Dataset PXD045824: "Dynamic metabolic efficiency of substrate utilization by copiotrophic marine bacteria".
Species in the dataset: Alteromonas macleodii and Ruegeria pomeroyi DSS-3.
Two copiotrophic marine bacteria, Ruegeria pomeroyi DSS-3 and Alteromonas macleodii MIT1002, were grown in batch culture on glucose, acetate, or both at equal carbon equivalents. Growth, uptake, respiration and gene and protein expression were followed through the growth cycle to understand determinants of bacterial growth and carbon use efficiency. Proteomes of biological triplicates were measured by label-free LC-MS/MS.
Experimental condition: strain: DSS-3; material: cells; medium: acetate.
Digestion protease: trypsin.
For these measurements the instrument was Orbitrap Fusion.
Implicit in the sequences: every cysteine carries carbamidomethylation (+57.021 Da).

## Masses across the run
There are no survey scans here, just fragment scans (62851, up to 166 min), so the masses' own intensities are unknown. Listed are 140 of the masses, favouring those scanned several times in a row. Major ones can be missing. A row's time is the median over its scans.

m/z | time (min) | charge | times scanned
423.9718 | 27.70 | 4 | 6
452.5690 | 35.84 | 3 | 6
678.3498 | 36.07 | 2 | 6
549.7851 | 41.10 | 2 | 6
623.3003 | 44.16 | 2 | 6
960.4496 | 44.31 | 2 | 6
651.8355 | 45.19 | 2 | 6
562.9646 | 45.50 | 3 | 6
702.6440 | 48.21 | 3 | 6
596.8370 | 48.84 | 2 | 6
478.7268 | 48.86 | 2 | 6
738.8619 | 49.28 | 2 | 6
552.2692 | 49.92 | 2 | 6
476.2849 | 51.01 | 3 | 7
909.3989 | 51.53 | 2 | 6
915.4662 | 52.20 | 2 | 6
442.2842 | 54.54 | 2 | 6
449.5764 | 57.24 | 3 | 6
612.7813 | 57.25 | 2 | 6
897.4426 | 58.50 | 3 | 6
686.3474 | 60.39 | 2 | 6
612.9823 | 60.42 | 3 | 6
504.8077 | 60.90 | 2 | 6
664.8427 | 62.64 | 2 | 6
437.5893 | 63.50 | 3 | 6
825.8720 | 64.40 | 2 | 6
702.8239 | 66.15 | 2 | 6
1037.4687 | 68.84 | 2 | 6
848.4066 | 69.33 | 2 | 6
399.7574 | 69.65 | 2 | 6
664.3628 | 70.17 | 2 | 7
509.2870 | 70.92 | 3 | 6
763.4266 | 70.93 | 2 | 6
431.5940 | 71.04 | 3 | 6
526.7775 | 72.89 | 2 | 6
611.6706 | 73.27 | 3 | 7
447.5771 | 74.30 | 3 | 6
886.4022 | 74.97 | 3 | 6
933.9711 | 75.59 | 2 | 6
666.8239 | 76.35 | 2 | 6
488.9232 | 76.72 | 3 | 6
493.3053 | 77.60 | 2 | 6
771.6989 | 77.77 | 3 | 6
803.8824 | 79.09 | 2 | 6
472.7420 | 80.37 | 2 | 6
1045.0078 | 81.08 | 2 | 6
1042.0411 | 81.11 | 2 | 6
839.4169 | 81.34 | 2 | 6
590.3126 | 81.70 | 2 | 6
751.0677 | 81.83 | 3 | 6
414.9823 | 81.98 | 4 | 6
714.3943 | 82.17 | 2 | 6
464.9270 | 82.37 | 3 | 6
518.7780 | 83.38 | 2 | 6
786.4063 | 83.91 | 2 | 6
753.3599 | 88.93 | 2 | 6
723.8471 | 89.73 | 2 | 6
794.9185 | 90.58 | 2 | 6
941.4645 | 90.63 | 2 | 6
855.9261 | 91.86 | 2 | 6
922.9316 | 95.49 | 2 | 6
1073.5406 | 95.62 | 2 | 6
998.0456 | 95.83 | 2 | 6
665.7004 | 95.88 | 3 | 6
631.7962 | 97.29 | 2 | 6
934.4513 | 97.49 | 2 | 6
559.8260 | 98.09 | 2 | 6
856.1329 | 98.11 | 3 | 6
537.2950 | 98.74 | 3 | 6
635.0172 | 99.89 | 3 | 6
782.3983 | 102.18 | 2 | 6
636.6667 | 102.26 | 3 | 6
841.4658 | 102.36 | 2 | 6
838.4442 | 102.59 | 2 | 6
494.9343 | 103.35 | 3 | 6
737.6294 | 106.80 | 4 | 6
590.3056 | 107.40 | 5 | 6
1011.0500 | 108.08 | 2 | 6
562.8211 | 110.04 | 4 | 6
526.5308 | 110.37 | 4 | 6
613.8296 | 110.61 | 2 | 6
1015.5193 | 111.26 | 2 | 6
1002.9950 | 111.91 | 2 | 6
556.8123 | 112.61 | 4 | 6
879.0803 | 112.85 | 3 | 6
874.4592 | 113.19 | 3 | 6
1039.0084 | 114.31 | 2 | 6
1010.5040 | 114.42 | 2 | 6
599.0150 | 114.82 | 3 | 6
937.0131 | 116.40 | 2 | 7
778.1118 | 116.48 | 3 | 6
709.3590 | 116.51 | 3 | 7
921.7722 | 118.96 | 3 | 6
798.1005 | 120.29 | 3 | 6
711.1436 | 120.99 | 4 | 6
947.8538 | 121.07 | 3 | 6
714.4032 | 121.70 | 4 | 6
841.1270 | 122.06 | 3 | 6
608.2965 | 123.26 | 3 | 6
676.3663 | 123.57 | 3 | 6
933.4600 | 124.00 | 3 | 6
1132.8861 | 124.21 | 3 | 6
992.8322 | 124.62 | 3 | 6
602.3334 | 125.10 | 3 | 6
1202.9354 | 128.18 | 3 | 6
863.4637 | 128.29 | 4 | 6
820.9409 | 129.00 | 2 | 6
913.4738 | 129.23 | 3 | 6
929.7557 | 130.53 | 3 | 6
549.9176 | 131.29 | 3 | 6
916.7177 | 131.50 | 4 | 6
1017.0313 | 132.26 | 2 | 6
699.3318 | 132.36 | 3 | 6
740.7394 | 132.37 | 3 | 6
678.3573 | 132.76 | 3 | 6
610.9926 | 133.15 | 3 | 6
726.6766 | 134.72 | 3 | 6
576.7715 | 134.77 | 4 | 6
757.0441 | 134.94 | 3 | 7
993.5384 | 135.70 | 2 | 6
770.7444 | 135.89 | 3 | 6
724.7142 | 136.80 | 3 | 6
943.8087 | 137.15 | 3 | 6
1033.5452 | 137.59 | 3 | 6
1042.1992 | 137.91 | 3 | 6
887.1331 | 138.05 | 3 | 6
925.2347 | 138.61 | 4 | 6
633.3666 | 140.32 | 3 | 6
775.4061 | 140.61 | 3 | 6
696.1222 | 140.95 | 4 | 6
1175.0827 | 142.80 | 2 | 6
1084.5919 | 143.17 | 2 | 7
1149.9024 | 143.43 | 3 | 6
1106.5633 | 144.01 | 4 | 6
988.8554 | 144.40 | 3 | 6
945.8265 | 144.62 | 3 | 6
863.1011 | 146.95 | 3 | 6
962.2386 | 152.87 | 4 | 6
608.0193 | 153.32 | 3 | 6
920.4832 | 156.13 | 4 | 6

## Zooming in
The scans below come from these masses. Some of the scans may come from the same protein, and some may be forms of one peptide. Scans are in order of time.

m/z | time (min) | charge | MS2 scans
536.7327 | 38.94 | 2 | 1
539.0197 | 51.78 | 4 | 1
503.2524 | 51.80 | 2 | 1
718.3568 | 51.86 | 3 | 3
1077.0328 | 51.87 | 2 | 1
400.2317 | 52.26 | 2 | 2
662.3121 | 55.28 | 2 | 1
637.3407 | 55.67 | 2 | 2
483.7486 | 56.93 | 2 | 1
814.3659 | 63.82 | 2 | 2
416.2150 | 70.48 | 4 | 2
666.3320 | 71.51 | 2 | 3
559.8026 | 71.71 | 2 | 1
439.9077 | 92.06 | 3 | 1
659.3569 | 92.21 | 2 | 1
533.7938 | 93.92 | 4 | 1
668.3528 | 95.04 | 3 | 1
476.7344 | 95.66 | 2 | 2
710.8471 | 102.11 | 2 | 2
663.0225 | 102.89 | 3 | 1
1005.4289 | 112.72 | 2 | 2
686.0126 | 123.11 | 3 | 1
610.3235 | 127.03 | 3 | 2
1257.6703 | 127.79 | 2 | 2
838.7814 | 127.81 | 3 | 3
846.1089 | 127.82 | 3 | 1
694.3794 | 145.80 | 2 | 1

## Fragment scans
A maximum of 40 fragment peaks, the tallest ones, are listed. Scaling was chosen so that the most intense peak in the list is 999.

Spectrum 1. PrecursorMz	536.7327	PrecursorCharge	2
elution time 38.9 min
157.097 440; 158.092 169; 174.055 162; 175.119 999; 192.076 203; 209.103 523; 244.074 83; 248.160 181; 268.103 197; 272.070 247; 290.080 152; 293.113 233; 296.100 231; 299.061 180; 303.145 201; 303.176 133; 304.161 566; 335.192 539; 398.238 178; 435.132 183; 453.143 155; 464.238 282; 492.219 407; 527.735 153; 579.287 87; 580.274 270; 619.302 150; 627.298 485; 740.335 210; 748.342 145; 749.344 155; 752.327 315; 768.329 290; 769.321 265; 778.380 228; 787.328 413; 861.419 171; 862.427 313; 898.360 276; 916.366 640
Peaks accounted for: 248.160 y2, 335.192 y3, 464.238 y4, 627.298 y5, 787.328 y6, 916.366 y7, 157.097 b2, 769.321 y6-H2O, 898.360 y7-H2O, 435.132 internal-ECY-H2O, 453.143 internal-ECY
Possible identities:
- GVECYESTK	0.99

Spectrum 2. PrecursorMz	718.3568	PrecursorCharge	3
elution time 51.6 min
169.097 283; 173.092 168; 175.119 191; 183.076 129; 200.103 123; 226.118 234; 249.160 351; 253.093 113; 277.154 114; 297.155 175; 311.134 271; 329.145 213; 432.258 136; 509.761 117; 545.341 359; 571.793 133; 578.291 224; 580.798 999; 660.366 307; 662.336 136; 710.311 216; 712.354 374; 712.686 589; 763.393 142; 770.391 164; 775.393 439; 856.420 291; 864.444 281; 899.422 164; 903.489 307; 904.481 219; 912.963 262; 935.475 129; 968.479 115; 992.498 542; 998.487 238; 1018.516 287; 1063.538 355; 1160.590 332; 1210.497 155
Peaks accounted for: 175.119 y1, 432.258 y4, 545.341 y5, 660.366 y6, 775.393 y7, 903.489 y8, 1018.516 y9, 509.761 y9²⁺, 578.291 y10²⁺, 856.420 y15²⁺, 912.963 y16²⁺, 329.145 b3, 899.422 b8, 998.487 b9, 968.479 y17-NH3²⁺, 183.076 b2-H2O, 311.134 b3-H2O, 173.092 a2, 712.354 p-H2O³⁺, 712.686 p-NH3³⁺, 200.103 internal-AQ, 253.093 internal-HD
Possible identities:
- EAQLGDREVHDKDDLVASR	0.99
Further peaks fit a co-eluting peptide: LYPAGATTNSASGVK/2 at m/z 718.87, with 277.154 b2, 763.393 y8, 864.444 y9, 935.475 y10, 992.498 y11, 1063.538 y12, 1160.590 y13

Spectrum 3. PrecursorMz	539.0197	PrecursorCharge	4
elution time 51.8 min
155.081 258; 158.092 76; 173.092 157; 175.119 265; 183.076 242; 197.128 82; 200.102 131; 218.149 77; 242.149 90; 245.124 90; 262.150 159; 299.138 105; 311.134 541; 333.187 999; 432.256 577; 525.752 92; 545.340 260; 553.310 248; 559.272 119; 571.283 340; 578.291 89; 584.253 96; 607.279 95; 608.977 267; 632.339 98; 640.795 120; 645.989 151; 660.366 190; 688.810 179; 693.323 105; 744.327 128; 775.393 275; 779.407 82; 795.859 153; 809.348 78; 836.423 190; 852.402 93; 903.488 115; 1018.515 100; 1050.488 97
Same neutral mass as scan 2, at another charge and at about the same time. The peaks in common include scan 2's y1, y4, y5, y6, y7, y8, y9 and y10²⁺.
Peaks accounted for: 175.119 y1, 262.150 y2, 333.187 y3, 432.256 y4, 545.340 y5, 660.366 y6, 775.393 y7, 903.488 y8, 1018.515 y9, 578.291 y10²⁺, 571.283 y15³⁺, 608.977 y16³⁺, 158.092 y1-NH3, 245.124 y2-NH3, 183.076 b2-H2O, 311.134 b3-H2O, 559.272 b10-H2O²⁺, 795.859 b14-H2O²⁺, 852.402 b15-H2O²⁺, 173.092 a2, 200.102 internal-AQ, 242.149 internal-QL
Possible identities:
- EAQLGDREVHDKDDLVASR	0.99
Further peaks fit a co-eluting peptide: ARPVEPEGFDDVKR/3 at m/z 538.95, with 553.310 b5, 632.339 y5, 779.407 b7, 836.423 b8

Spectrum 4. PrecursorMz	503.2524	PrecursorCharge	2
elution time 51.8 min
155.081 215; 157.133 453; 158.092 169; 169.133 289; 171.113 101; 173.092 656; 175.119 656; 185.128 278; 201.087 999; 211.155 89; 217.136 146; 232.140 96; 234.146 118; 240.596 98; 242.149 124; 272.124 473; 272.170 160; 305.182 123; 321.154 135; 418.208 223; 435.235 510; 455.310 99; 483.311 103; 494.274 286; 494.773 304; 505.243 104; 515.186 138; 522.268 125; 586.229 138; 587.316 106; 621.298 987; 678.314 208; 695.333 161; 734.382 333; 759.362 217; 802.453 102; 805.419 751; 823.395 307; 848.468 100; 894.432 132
Peaks accounted for: 175.119 y1, 435.235 y3, 621.298 y5, 734.382 y6, 805.419 y7, 201.087 b2, 272.124 b3, 158.092 y1-NH3, 321.154 y2-NH3, 418.208 y3-NH3, 173.092 a2, 157.133 internal-AL-CO, 171.113 internal-LG, 185.128 internal-AL, 242.149 internal-ALG
Possible identities:
- AEALGEPYR	0.99

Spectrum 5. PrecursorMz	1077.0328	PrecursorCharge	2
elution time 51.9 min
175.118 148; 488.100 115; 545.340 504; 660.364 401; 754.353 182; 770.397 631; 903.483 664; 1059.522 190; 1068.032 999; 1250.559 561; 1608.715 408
The same neutral mass as scan 3, in a different charge state and at about the same time. Shared peaks include that scan's y1, y5, y6 and y8.
Peaks accounted for: 175.118 y1, 545.340 y5, 660.364 y6, 903.483 y8, 770.397 y13²⁺, 1250.559 b11, 1608.715 b14, 1068.032 p-H2O²⁺
Possible identities:
- EAQLGDREVHDKDDLVASR	0.90

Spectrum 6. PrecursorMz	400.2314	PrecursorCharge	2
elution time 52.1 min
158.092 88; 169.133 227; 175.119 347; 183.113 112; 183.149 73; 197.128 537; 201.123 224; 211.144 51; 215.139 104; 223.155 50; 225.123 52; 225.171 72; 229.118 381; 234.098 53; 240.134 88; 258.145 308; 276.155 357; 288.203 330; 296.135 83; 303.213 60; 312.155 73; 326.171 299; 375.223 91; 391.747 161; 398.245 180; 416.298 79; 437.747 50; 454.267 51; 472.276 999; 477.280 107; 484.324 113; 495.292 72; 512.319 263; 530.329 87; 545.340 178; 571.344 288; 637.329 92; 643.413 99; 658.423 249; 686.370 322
Peaks accounted for: 276.155 y2, 375.223 y3, 472.276 y4, 571.344 y5, 686.370 y6, 229.118 b2, 258.145 y2-H2O, 454.267 y4-H2O, 201.123 a2, 169.133 internal-VP-CO, 197.128 internal-VP, 312.155 internal-DVP, 326.171 internal-PVE
Possible identities:
- IDVPVEK	0.99

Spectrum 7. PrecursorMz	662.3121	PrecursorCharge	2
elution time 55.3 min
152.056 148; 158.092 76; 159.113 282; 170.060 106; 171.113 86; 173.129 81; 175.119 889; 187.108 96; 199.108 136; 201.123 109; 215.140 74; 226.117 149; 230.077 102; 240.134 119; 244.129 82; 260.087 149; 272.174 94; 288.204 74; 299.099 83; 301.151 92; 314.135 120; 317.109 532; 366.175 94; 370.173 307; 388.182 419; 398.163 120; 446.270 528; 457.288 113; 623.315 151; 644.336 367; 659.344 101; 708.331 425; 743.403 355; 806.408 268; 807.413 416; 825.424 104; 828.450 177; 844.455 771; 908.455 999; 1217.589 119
Peaks accounted for: 175.119 y1, 288.204 y2, 446.270 y4, 708.331 y6, 807.413 y7, 908.455 y8, 260.087 b3, 317.109 b4, 158.092 y1-NH3, 644.336 y6-CH4SO, 743.403 y7-CH4SO, 844.455 y8-CH4SO, 299.099 b4-H2O, 398.163 b5-H2O, 173.129 internal-VT-CO, 201.123 internal-VT, 215.140 internal-TL, 230.077 internal-GDG
Possible identities:
- SGDGVTVM(+15.99)DGTLR	0.99

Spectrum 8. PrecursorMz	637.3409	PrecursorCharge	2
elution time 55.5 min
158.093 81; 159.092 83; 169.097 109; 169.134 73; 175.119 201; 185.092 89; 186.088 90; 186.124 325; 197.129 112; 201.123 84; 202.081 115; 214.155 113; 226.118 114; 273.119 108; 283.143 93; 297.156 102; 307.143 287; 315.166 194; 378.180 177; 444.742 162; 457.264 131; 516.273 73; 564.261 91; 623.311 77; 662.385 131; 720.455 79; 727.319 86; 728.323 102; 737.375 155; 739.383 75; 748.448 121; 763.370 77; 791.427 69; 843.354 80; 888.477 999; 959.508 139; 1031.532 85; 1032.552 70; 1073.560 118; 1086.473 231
Peaks accounted for: 175.119 y1, 662.385 y6, 791.427 y7, 888.477 y8, 444.742 y8²⁺, 959.508 y9, 1073.560 y10, 201.123 b2, 315.166 b3, 158.093 y1-NH3, 297.156 b3-H2O, 273.119 internal-SNA
Possible identities:
- LSNAPETTALTR	0.99

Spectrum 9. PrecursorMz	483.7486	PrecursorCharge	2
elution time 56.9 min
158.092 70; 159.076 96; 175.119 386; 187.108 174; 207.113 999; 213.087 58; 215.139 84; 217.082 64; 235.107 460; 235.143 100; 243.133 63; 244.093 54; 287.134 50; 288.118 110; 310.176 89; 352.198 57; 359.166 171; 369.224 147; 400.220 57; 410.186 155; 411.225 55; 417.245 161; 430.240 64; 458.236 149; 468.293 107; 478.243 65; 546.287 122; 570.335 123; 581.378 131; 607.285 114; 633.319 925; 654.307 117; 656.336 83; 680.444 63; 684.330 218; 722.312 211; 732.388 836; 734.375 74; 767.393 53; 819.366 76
Peaks accounted for: 175.119 y1, 417.245 y3, 546.287 y4, 633.319 y5, 732.388 y6, 235.107 b2, 158.092 y1-NH3, 287.134 y2-NH3, 400.220 y3-NH3, 207.113 a2, 187.108 internal-VS, 215.139 internal-EL-CO, 217.082 internal-SE, 243.133 internal-EL
Possible identities:
- AYVSELER	0.99

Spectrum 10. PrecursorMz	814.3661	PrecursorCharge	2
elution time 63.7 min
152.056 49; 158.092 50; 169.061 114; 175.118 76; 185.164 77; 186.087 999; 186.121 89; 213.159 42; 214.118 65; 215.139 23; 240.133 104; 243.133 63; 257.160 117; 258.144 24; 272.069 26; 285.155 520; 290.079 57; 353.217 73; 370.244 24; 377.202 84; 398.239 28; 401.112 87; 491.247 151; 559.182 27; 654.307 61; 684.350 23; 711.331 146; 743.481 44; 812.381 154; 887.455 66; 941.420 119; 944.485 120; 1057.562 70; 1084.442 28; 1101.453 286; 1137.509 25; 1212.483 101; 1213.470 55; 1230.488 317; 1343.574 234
Peaks accounted for: 377.202 y3, 491.247 y4, 654.307 y5, 711.331 y6, 812.381 y7, 941.420 y8, 1101.453 y9, 1230.488 y10, 1343.574 y11, 186.087 b2, 285.155 b3, 398.239 b4, 258.144 y2-H2O, 1212.483 y10-H2O, 1213.470 y10-NH3, 169.061 b2-NH3, 158.092 a2, 257.160 a3, 370.244 a4, 185.164 internal-VL-CO, 186.121 internal-NV-CO, 213.159 internal-VL, 214.118 internal-NV, 215.139 internal-LE-CO, 243.133 internal-LE, 272.069 internal-EC-H2O, 290.079 internal-EC
Possible identities:
- ANVLECETGYNTEK	0.99

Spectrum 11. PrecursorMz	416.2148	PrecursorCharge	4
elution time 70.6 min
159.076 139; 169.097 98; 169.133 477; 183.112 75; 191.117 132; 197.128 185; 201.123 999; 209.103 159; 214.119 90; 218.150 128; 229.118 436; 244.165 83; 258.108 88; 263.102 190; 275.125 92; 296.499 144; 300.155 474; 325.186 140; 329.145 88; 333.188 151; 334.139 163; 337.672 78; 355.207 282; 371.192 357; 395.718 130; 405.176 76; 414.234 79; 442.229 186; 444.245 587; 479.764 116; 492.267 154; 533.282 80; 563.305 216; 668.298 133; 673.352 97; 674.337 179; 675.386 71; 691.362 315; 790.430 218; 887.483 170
Peaks accounted for: 218.150 y2, 355.207 y3, 492.267 y4, 563.305 y5, 691.362 y6, 790.430 y7, 395.718 y7²⁺, 887.483 y8, 444.245 y8²⁺, 296.499 y8³⁺, 479.764 y9²⁺, 229.118 b2, 300.155 b3, 371.192 b4, 442.229 b5, 674.337 y6-NH3, 337.672 y6-NH3²⁺, 201.123 a2, 414.234 a5, 169.097 internal-AP, 169.133 internal-PV-CO, 197.128 internal-PV, 209.103 internal-AH, 214.119 internal-AAA, 263.102 internal-FD, 275.125 internal-HH, 325.186 internal-PVQ, 334.139 internal-AFD, 405.176 internal-AAFD, 533.282 internal-PVQAH
Possible identities:
- DLAAAFDAPVQAHHAK	0.99

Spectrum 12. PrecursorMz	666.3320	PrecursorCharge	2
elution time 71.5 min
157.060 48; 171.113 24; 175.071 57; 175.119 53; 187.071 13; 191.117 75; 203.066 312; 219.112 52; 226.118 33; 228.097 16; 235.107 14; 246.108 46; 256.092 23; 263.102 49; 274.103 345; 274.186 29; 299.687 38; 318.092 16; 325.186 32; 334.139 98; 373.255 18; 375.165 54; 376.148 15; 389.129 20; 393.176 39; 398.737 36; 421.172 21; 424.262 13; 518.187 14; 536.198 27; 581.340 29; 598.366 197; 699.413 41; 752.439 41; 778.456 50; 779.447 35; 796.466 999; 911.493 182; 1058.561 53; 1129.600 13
Peaks accounted for: no ion series assigned
Possible identities: unknown

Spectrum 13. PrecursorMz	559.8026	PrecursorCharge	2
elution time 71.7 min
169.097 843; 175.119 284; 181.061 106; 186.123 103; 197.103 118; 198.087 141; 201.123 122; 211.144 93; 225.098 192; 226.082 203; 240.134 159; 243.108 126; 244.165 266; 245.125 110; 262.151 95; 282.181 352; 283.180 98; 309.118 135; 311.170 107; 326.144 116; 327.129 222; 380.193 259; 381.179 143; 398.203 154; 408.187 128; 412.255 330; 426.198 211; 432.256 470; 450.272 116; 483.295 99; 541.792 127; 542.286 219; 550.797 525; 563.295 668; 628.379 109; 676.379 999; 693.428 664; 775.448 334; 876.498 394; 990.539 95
Peaks accounted for: 175.119 y1, 262.151 y2, 432.256 y4, 563.295 y5, 676.379 y6, 775.448 y7, 876.498 y8, 990.539 y9, 243.108 b2, 245.125 y2-NH3, 225.098 b2-H2O, 226.082 b2-NH3, 326.144 b3-H2O, 327.129 b3-NH3, 426.198 b4-NH3, 550.797 p-H2O²⁺, 201.123 internal-TV
Possible identities:
- QNTVLMGISR	0.99
Further peaks fit a co-eluting peptide: AAPALPLAPAPK/2 at m/z 558.84, with 240.134 b3, 244.165 y2, 311.170 b4, 412.255 y4, 483.295 y5, 693.428 y7

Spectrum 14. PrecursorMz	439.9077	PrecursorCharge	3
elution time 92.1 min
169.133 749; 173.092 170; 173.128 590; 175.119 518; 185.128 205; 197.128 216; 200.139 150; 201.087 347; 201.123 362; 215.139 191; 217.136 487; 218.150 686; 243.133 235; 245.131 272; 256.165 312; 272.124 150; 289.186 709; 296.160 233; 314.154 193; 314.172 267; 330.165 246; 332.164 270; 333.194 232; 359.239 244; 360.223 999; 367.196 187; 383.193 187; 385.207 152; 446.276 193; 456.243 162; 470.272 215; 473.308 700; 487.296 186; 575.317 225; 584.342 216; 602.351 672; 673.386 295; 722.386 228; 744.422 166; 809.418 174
Peaks accounted for: 218.150 y2, 289.186 y3, 360.223 y4, 473.308 y5, 602.351 y6, 673.386 y7, 744.422 y8, 245.131 b2, 332.164 b3, 200.139 y2-H2O, 201.123 y2-NH3, 584.342 y6-H2O, 314.154 b3-H2O, 217.136 a2, 173.092 internal-EA-CO, 185.128 internal-LA, 201.087 internal-EA, 215.139 internal-LE-CO, 243.133 internal-LE, 256.165 internal-LAA, 272.124 internal-EAA, 296.160 internal-LEA-H2O, 314.172 internal-LEA, 330.165 internal-SLE, 385.207 internal-LEAA
Possible identities:
- LMSLEAAELAAAK	0.99
Further peaks fit a co-eluting peptide: ASFELWK/2 at m/z 440.73, with 333.194 y2, 446.276 y3, 575.317 y4, 722.386 y5, 809.418 y6

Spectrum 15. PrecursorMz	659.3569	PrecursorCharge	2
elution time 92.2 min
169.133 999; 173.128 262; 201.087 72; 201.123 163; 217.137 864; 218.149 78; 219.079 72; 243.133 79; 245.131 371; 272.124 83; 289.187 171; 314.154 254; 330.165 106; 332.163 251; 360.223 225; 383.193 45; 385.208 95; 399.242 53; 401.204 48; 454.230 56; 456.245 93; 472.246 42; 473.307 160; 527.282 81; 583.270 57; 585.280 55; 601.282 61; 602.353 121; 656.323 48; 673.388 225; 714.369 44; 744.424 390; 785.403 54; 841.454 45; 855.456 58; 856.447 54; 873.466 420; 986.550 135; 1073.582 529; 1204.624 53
Same neutral mass as scan 14, in a different charge state and at about the same time. Recurring here: scan 14's b3, y2, y3, y4, y5, y6, y7 and y8.
Peaks accounted for: 218.149 y2, 289.187 y3, 360.223 y4, 473.307 y5, 602.353 y6, 673.388 y7, 744.424 y8, 873.466 y9, 986.550 y10, 1073.582 y11, 1204.624 y12, 245.131 b2, 332.163 b3, 201.123 y2-NH3, 855.456 y9-H2O, 856.447 y9-NH3, 314.154 b3-H2O, 217.137 a2, 201.087 internal-EA, 219.079 internal-MS, 243.133 internal-LE, 272.124 internal-EAA, 330.165 internal-SLE, 385.208 internal-LEAA, 401.204 internal-SLEA
Possible identities:
- LMSLEAAELAAAK	0.99

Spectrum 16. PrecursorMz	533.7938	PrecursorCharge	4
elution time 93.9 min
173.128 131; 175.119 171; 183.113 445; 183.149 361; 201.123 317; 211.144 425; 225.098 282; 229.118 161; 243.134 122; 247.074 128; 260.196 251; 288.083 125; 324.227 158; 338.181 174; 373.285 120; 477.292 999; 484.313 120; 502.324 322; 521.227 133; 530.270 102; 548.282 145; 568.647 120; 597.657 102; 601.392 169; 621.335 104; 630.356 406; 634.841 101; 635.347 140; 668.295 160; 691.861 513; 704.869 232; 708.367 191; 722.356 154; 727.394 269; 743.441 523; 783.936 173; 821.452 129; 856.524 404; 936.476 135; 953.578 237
Peaks accounted for: 260.196 y2, 502.324 y4, 601.392 y5, 727.394 y13²⁺, 783.936 y14²⁺, 568.647 y15³⁺, 597.657 y16³⁺, 635.347 y17³⁺, 229.118 b2, 484.313 y4-H2O, 548.282 b5-H2O, 634.841 b12-H2O²⁺, 691.861 b13-H2O²⁺, 201.123 a2, 338.181 internal-ISH
Possible identities:
- EVISHIGPRPEANMVELLK	0.99
Further peaks fit a co-eluting peptide: MDLSEAVFR/2 at m/z 534.26, with 175.119 y1, 247.074 b2, 621.335 y5, 708.367 y6, 821.452 y7, 936.476 y8

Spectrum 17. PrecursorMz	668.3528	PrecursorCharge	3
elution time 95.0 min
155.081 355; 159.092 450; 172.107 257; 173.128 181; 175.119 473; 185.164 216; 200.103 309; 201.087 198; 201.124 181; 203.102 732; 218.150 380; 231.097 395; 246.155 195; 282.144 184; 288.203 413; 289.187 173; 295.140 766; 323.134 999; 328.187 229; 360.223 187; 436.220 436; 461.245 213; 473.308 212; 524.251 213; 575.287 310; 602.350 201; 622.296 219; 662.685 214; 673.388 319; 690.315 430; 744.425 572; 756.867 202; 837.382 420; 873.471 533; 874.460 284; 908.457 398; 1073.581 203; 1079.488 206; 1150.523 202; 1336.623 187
Against scan 14, the neutral mass is about 685.34 Da heavier. The peaks in common include scan 14's y2, y3, y4, y5, y6, y7 and y8.
Peaks accounted for: 218.150 y2, 289.187 y3, 360.223 y4, 473.308 y5, 602.350 y6, 673.388 y7, 744.425 y8, 873.471 y9, 1073.581 y11, 200.103 b2, 201.124 y2-NH3, 282.144 b3-NH3, 524.251 b5-H2O, 756.867 b14-H2O²⁺, 172.107 a2, 662.685 p-NH3³⁺, 461.245 internal-LM(+15.99)SL
Possible identities:
- QAVQDKLM(+15.99)SLEAAELAAAK	0.99

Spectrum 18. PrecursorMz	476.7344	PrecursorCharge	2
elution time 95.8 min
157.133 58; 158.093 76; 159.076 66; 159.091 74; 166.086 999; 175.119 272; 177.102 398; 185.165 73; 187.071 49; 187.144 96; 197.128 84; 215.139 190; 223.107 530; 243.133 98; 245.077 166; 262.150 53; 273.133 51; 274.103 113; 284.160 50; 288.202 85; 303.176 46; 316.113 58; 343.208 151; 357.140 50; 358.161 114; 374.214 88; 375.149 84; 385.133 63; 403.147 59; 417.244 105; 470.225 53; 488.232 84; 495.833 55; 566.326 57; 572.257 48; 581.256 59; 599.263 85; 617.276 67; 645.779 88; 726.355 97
Peaks accounted for: 166.086 y1, 223.107 y2, 215.139 b2, 488.232 b5, 617.276 b6, 197.128 b2-H2O, 284.160 b3-H2O, 470.225 b5-H2O, 599.263 b6-H2O, 187.144 a2, 159.076 internal-SA, 187.071 internal-AD, 243.133 internal-EL, 245.077 internal-DE, 274.103 internal-SAD, 316.113 internal-ADE, 358.161 internal-DEL, 375.149 internal-TSAD, 403.147 internal-SADE
Possible identities:
- LTSADELGF	0.99

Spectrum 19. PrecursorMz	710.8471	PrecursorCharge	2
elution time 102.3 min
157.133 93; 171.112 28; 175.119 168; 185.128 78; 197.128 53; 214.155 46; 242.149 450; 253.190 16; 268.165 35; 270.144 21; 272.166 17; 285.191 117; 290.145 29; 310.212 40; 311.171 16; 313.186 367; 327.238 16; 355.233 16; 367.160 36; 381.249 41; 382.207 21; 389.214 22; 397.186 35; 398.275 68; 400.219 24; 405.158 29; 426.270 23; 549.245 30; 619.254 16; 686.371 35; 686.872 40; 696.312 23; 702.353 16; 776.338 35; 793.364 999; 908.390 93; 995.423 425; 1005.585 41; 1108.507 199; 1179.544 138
Peaks accounted for: 175.119 y1, 290.145 y2, 389.214 y3, 549.245 y4, 696.312 y5, 793.364 y6, 397.186 y6²⁺, 908.390 y7, 995.423 y8, 1108.507 y9, 1179.544 y10, 242.149 b3, 313.186 b4, 426.270 b5, 776.338 y6-NH3, 214.155 a3, 285.191 a4, 398.275 a5, 157.133 internal-IA-CO, 171.112 internal-GI, 185.128 internal-IA, 355.233 internal-GIAI, 405.158 internal-PFC, 619.254 internal-PFCVD
Possible identities:
- AGIAISDPFCVDR	0.99

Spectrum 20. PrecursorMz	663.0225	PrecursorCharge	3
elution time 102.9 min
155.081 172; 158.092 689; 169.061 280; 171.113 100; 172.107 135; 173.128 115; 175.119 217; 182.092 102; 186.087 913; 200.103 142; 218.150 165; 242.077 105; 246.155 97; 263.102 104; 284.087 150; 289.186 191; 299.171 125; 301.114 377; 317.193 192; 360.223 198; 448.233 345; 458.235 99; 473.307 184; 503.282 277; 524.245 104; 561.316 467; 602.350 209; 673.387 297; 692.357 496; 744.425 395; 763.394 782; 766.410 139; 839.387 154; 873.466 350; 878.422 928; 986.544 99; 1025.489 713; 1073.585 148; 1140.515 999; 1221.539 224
Against scan 17, this peptide measures about 15.99 Da lighter. Shared peaks include that scan's y3, y4, y5, y6, y7, y8, y9 and y11.
Peaks accounted for: 218.150 y2, 289.186 y3, 360.223 y4, 473.307 y5, 602.350 y6, 673.387 y7, 744.425 y8, 873.466 y9, 986.544 y10, 1073.585 y11, 200.103 b2, 299.171 b3, 182.092 b2-H2O, 524.245 b5-H2O, 766.410 b7-NH3, 172.107 a2
Possible identities:
- QAVQDKLMSLEAAELAAAK	0.99
Further peaks fit a co-eluting peptide: NADFDAMLMAAR/2 at m/z 663.30, with 175.119 y1, 186.087 b2, 246.155 y2, 301.114 b3, 317.193 y3, 448.233 y4, 561.316 y5, 692.357 y6, 763.394 y7, 878.422 y8, 1025.489 y9, 1140.515 y10

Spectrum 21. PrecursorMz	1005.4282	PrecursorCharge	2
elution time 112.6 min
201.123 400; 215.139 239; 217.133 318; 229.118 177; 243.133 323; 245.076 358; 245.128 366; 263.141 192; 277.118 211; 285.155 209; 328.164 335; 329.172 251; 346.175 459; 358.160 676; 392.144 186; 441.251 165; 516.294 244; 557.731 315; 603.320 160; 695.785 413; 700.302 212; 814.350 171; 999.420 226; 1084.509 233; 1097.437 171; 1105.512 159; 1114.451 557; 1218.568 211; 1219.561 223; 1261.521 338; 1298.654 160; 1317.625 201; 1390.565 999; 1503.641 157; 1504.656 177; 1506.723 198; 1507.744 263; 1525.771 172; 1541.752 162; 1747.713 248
Peaks accounted for: 263.141 y2, 700.302 b7, 814.350 b8, 999.420 b10, 1114.451 b11, 557.731 b11²⁺, 1261.521 b12, 1390.565 b13, 695.785 b13²⁺, 1503.641 b14, 1747.713 b16, 1097.437 b11-NH3, 358.160 internal-IED, 392.144 internal-DFE, 1504.656 b14+i
Possible identities:
- AGESFAHNGQDFEIEDIM	0.90

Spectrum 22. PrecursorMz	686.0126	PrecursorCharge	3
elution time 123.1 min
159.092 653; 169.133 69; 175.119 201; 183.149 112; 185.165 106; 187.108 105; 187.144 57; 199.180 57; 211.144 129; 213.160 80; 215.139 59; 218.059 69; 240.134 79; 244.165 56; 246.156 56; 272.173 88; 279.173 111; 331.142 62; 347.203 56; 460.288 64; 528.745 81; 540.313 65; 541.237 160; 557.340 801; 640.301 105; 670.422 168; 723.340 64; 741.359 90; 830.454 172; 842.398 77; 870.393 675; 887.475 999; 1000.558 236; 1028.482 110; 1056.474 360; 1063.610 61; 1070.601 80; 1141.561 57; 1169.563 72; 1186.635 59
Peaks accounted for: 175.119 y1, 347.203 y3, 460.288 y4, 557.340 y5, 279.173 y5²⁺, 670.422 y6, 830.454 y7, 887.475 y8, 1000.558 y9, 1186.635 y10, 541.237 b5, 640.301 b6, 741.359 b7, 870.393 b8, 1056.474 b9, 528.745 b9²⁺, 1169.563 b10, 540.313 y5-NH3, 723.340 b7-H2O, 842.398 a8, 1028.482 a9, 1141.561 a10, 183.149 internal-LP-CO, 211.144 internal-LP, 218.059 internal-GC, 331.142 internal-LGC, 159.092 imm(W)
Possible identities:
- DRGPDVTEWLGCLPLATR	0.99

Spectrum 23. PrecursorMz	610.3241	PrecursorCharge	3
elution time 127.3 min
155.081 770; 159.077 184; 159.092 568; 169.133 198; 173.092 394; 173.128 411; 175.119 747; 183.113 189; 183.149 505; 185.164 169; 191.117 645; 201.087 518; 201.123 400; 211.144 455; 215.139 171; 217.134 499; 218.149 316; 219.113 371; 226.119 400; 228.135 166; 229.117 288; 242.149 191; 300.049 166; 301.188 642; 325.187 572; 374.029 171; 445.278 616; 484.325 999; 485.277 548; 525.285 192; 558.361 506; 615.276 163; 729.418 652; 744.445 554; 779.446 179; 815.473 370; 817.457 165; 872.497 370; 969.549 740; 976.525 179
Peaks accounted for: 218.149 y2, 445.278 y5, 558.361 y6, 744.445 y7, 815.473 y8, 872.497 y9, 969.549 y10, 485.277 y10²⁺, 219.113 b2, 201.123 y2-NH3, 615.276 b6-H2O, 191.117 a2, 226.119 internal-PGA, 228.135 internal-GAV, 242.149 internal-LGA, 325.187 internal-PLN, 159.092 imm(W)
Possible identities:
- FATESPLNPGAWLGAVAK	0.90

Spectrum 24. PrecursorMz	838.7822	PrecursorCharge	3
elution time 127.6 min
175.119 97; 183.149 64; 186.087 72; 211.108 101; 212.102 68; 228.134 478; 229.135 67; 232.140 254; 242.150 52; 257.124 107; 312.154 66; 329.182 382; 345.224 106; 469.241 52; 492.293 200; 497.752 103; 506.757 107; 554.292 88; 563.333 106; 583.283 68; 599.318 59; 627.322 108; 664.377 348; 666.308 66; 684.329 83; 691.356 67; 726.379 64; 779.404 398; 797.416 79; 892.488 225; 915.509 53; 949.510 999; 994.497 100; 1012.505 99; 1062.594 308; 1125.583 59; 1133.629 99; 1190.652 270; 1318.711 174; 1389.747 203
Peaks accounted for: 175.119 y1, 232.140 y2, 345.224 y3, 492.293 y4, 563.333 y5, 664.377 y6, 779.404 y7, 892.488 y8, 949.510 y9, 1062.594 y10, 1133.629 y11, 1190.652 y12, 1318.711 y14, 1389.747 y15, 228.134 b2, 329.182 b3, 726.379 b8, 797.416 b9, 1012.505 b11, 1125.583 b12, 211.108 b2-NH3, 312.154 b3-NH3, 994.497 b11-H2O, 186.087 internal-AN, 212.102 internal-PGG, 242.150 internal-IAG, 257.124 internal-AGAG, 469.241 internal-PGGSVA
Possible identities:
- VQTPGGSVANTIAGAGALGLDTAFIGR	0.99

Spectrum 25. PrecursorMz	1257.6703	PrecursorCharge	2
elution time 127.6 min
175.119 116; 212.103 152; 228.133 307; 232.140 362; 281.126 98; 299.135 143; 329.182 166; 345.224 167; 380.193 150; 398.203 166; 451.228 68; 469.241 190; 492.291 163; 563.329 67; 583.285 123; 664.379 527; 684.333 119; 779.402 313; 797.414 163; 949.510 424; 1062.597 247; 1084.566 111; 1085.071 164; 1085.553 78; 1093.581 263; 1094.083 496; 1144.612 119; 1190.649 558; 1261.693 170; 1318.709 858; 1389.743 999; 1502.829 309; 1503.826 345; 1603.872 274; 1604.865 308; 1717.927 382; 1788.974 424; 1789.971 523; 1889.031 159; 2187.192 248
Same neutral mass as scan 24, in a different charge state and at about the same time. Recurring here: that scan's y5, y6, y7, y9, y10, y12, y14 and y15.
Peaks accounted for: 175.119 y1, 232.140 y2, 345.224 y3, 492.291 y4, 563.329 y5, 664.379 y6, 779.402 y7, 949.510 y9, 1062.597 y10, 1190.649 y12, 1261.693 y13, 1318.709 y14, 1389.743 y15, 1502.829 y16, 1603.872 y17, 1717.927 y18, 1788.974 y19, 1093.581 y24²⁺, 228.133 b2, 329.182 b3, 797.414 b9, 1084.566 y24-H2O²⁺, 1085.071 y24-NH3²⁺, 212.103 internal-PGG, 299.135 internal-PGGS, 398.203 internal-PGGSV, 469.241 internal-PGGSVA, 1094.083 y24²⁺+i, 1503.826 y16+i, 1604.865 y17+i, 1789.971 y19+i
Possible identities:
- VQTPGGSVANTIAGAGALGLDTAFIGR	0.99

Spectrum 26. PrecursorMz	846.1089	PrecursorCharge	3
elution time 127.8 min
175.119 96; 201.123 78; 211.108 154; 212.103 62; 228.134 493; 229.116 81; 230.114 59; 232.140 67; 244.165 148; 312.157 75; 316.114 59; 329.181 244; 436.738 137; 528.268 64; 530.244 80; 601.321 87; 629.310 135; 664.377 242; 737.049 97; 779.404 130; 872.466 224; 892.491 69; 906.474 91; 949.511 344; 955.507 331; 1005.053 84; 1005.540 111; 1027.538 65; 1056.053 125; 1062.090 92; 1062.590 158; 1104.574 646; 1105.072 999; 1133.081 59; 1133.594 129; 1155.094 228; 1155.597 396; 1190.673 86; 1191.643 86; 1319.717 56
Peaks accounted for: no ion series assigned
Possible identities: no confident match

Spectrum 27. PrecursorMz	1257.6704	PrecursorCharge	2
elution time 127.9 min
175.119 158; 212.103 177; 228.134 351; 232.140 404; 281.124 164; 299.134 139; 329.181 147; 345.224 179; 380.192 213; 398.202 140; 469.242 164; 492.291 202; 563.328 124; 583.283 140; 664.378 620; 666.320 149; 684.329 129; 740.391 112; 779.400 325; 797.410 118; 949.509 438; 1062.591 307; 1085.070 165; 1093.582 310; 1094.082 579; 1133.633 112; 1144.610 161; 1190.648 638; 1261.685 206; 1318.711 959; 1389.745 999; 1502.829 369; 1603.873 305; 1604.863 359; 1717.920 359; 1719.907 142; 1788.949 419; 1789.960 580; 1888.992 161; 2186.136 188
Same precursor as scan 25 and at about the same time. The peaks in common include that scan's y13, y14, y15, y16, y17, y18, y19 and y24²⁺.
Peaks accounted for: 175.119 y1, 232.140 y2, 345.224 y3, 492.291 y4, 563.328 y5, 664.378 y6, 779.400 y7, 949.509 y9, 1062.591 y10, 1133.633 y11, 1190.648 y12, 1261.685 y13, 1318.711 y14, 1389.745 y15, 1502.829 y16, 1603.873 y17, 1717.920 y18, 1788.949 y19, 2186.136 y24, 1093.582 y24²⁺, 228.134 b2, 329.181 b3, 797.410 b9, 1085.070 y24-NH3²⁺, 212.103 internal-PGG, 299.134 internal-PGGS, 398.202 internal-PGGSV, 469.242 internal-PGGSVA, 1094.082 y24²⁺+i, 1789.960 y19+i
Possible identities:
- VQTPGGSVANTIAGAGALGLDTAFIGR	0.99

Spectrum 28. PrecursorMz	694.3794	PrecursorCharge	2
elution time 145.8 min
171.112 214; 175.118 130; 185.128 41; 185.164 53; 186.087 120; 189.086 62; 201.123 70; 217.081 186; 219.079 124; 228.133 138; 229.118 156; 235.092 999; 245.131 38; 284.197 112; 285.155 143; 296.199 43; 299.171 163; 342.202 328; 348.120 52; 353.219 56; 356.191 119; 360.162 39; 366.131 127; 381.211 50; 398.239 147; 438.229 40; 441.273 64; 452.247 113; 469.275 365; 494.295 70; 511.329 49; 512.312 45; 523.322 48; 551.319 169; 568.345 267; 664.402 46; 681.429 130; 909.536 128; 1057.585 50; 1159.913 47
Peaks accounted for: 235.092 y2, 366.131 y3, 171.112 b2, 284.197 b3, 398.239 b4, 469.275 b5, 568.345 b6, 681.429 b7, 909.536 b9, 217.081 y2-H2O, 348.120 y3-H2O, 381.211 b4-NH3, 452.247 b5-NH3, 551.319 b6-NH3, 664.402 b7-NH3, 186.087 internal-NA, 201.123 internal-LD-CO, 219.079 internal-MS, 228.133 internal-LN, 229.118 internal-LD, 245.131 internal-LM, 285.155 internal-NAV, 299.171 internal-LNA, 342.202 internal-ILD, 441.273 internal-VILD
Possible identities:
- AVLNAVILDLMSE	0.99

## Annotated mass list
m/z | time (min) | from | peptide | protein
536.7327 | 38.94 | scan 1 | GVECYESTK | Branched-chain amino acid ABC transporter, periplasmic branched-chain amino acid binding protein, putative (Q5LNC1)
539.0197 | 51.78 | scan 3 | EAQLGDREVHDKDDLVASR | Transcription elongation factor (Q5LNS0)
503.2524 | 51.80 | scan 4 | AEALGEPYR | TrkA-C domain protein (Q5LUH8)
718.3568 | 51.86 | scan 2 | EAQLGDREVHDKDDLVASR | Transcription elongation factor (Q5LNS0)
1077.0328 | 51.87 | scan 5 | EAQLGDREVHDKDDLVASR | Transcription elongation factor (Q5LNS0)
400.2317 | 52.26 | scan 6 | IDVPVEK | Kinase, pfkB family (Q5LMI1)
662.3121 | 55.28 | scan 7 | SGDGVTVM(+15.99)DGTLR | Kinase, pfkB family (Q5LMI1)
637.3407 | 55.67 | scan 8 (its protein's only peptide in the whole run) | LSNAPETTALTR | Lipoprotein, putative (Q5LQL2) (rests on one peptide)
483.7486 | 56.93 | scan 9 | AYVSELER | Heme chaperone HemW (Q5LWF8)
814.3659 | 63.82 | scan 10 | ANVLECETGYNTEK | Branched-chain amino acid ABC transporter, periplasmic branched-chain amino acid binding protein, putative (Q5LNC1)
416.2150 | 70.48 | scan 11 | DLAAAFDAPVQAHHAK | Transcription elongation factor (Q5LNS0)
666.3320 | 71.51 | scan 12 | no label | -
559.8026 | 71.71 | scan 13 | QNTVLMGISR | TrkA-C domain protein (Q5LUH8)
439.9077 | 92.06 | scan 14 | LMSLEAAELAAAK | Transcription elongation factor (Q5LNS0)
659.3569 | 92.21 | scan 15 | LMSLEAAELAAAK | Transcription elongation factor (Q5LNS0)
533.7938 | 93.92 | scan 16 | EVISHIGPRPEANMVELLK | Kinase, pfkB family (Q5LMI1)
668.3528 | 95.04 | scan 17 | QAVQDKLM(+15.99)SLEAAELAAAK | Transcription elongation factor (Q5LNS0)
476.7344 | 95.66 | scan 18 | LTSADELGF | Thioesterase family protein (Q5LTF7)
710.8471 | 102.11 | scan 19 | AGIAISDPFCVDR | Kinase, pfkB family (Q5LMI1)
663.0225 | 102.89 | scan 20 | QAVQDKLMSLEAAELAAAK | Transcription elongation factor (Q5LNS0)
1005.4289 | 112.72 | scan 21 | AGESFAHNGQDFEIEDIM | Transcription elongation factor (Q5LNS0)
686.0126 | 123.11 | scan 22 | DRGPDVTEWLGCLPLATR | TrkA-C domain protein (Q5LUH8)
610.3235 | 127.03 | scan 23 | FATESPLNPGAWLGAVAK | Heme chaperone HemW (Q5LWF8)
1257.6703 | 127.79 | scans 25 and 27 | VQTPGGSVANTIAGAGALGLDTAFIGR | Kinase, pfkB family (Q5LMI1)
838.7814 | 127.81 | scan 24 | VQTPGGSVANTIAGAGALGLDTAFIGR | Kinase, pfkB family (Q5LMI1)
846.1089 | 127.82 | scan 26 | no label | -
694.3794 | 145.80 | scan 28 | AVLNAVILDLMSE | Heme chaperone HemW (Q5LWF8)

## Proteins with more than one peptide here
- Scans 1 and 10: 2 peptides of Branched-chain amino acid ABC transporter, periplasmic branched-chain amino acid binding protein, putative (SPO3291, Q5LNC1). These scans cover residues 65-87 of its 427 residues.
- Scans 2, 3, 5, 11, 14, 15, 17, 20 and 21: 5 peptides of Transcription elongation factor (SPO3133, Q5LNS0). These scans cover residues 9-27, 36-54, 58-73 and 135-152 of its 152 residues.
- Scans 4, 13 and 22: 3 peptides of TrkA-C domain protein (SPO1076, Q5LUH8). These scans cover residues 165-173, 336-345 and 372-389 of its 591 residues.
- Scans 6, 7, 16, 19, 24, 25 and 27: 5 peptides of Kinase, pfkB family (SPO3582, Q5LMI1). These scans cover residues 54-80, 183-195, 246-265 and 305-323 of its 328 residues.
- Scans 9, 23 and 28: 3 peptides of Heme chaperone HemW (SPO0006, Q5LWF8). These scans cover residues 44-51, 284-301 and 373-385 of its 385 residues.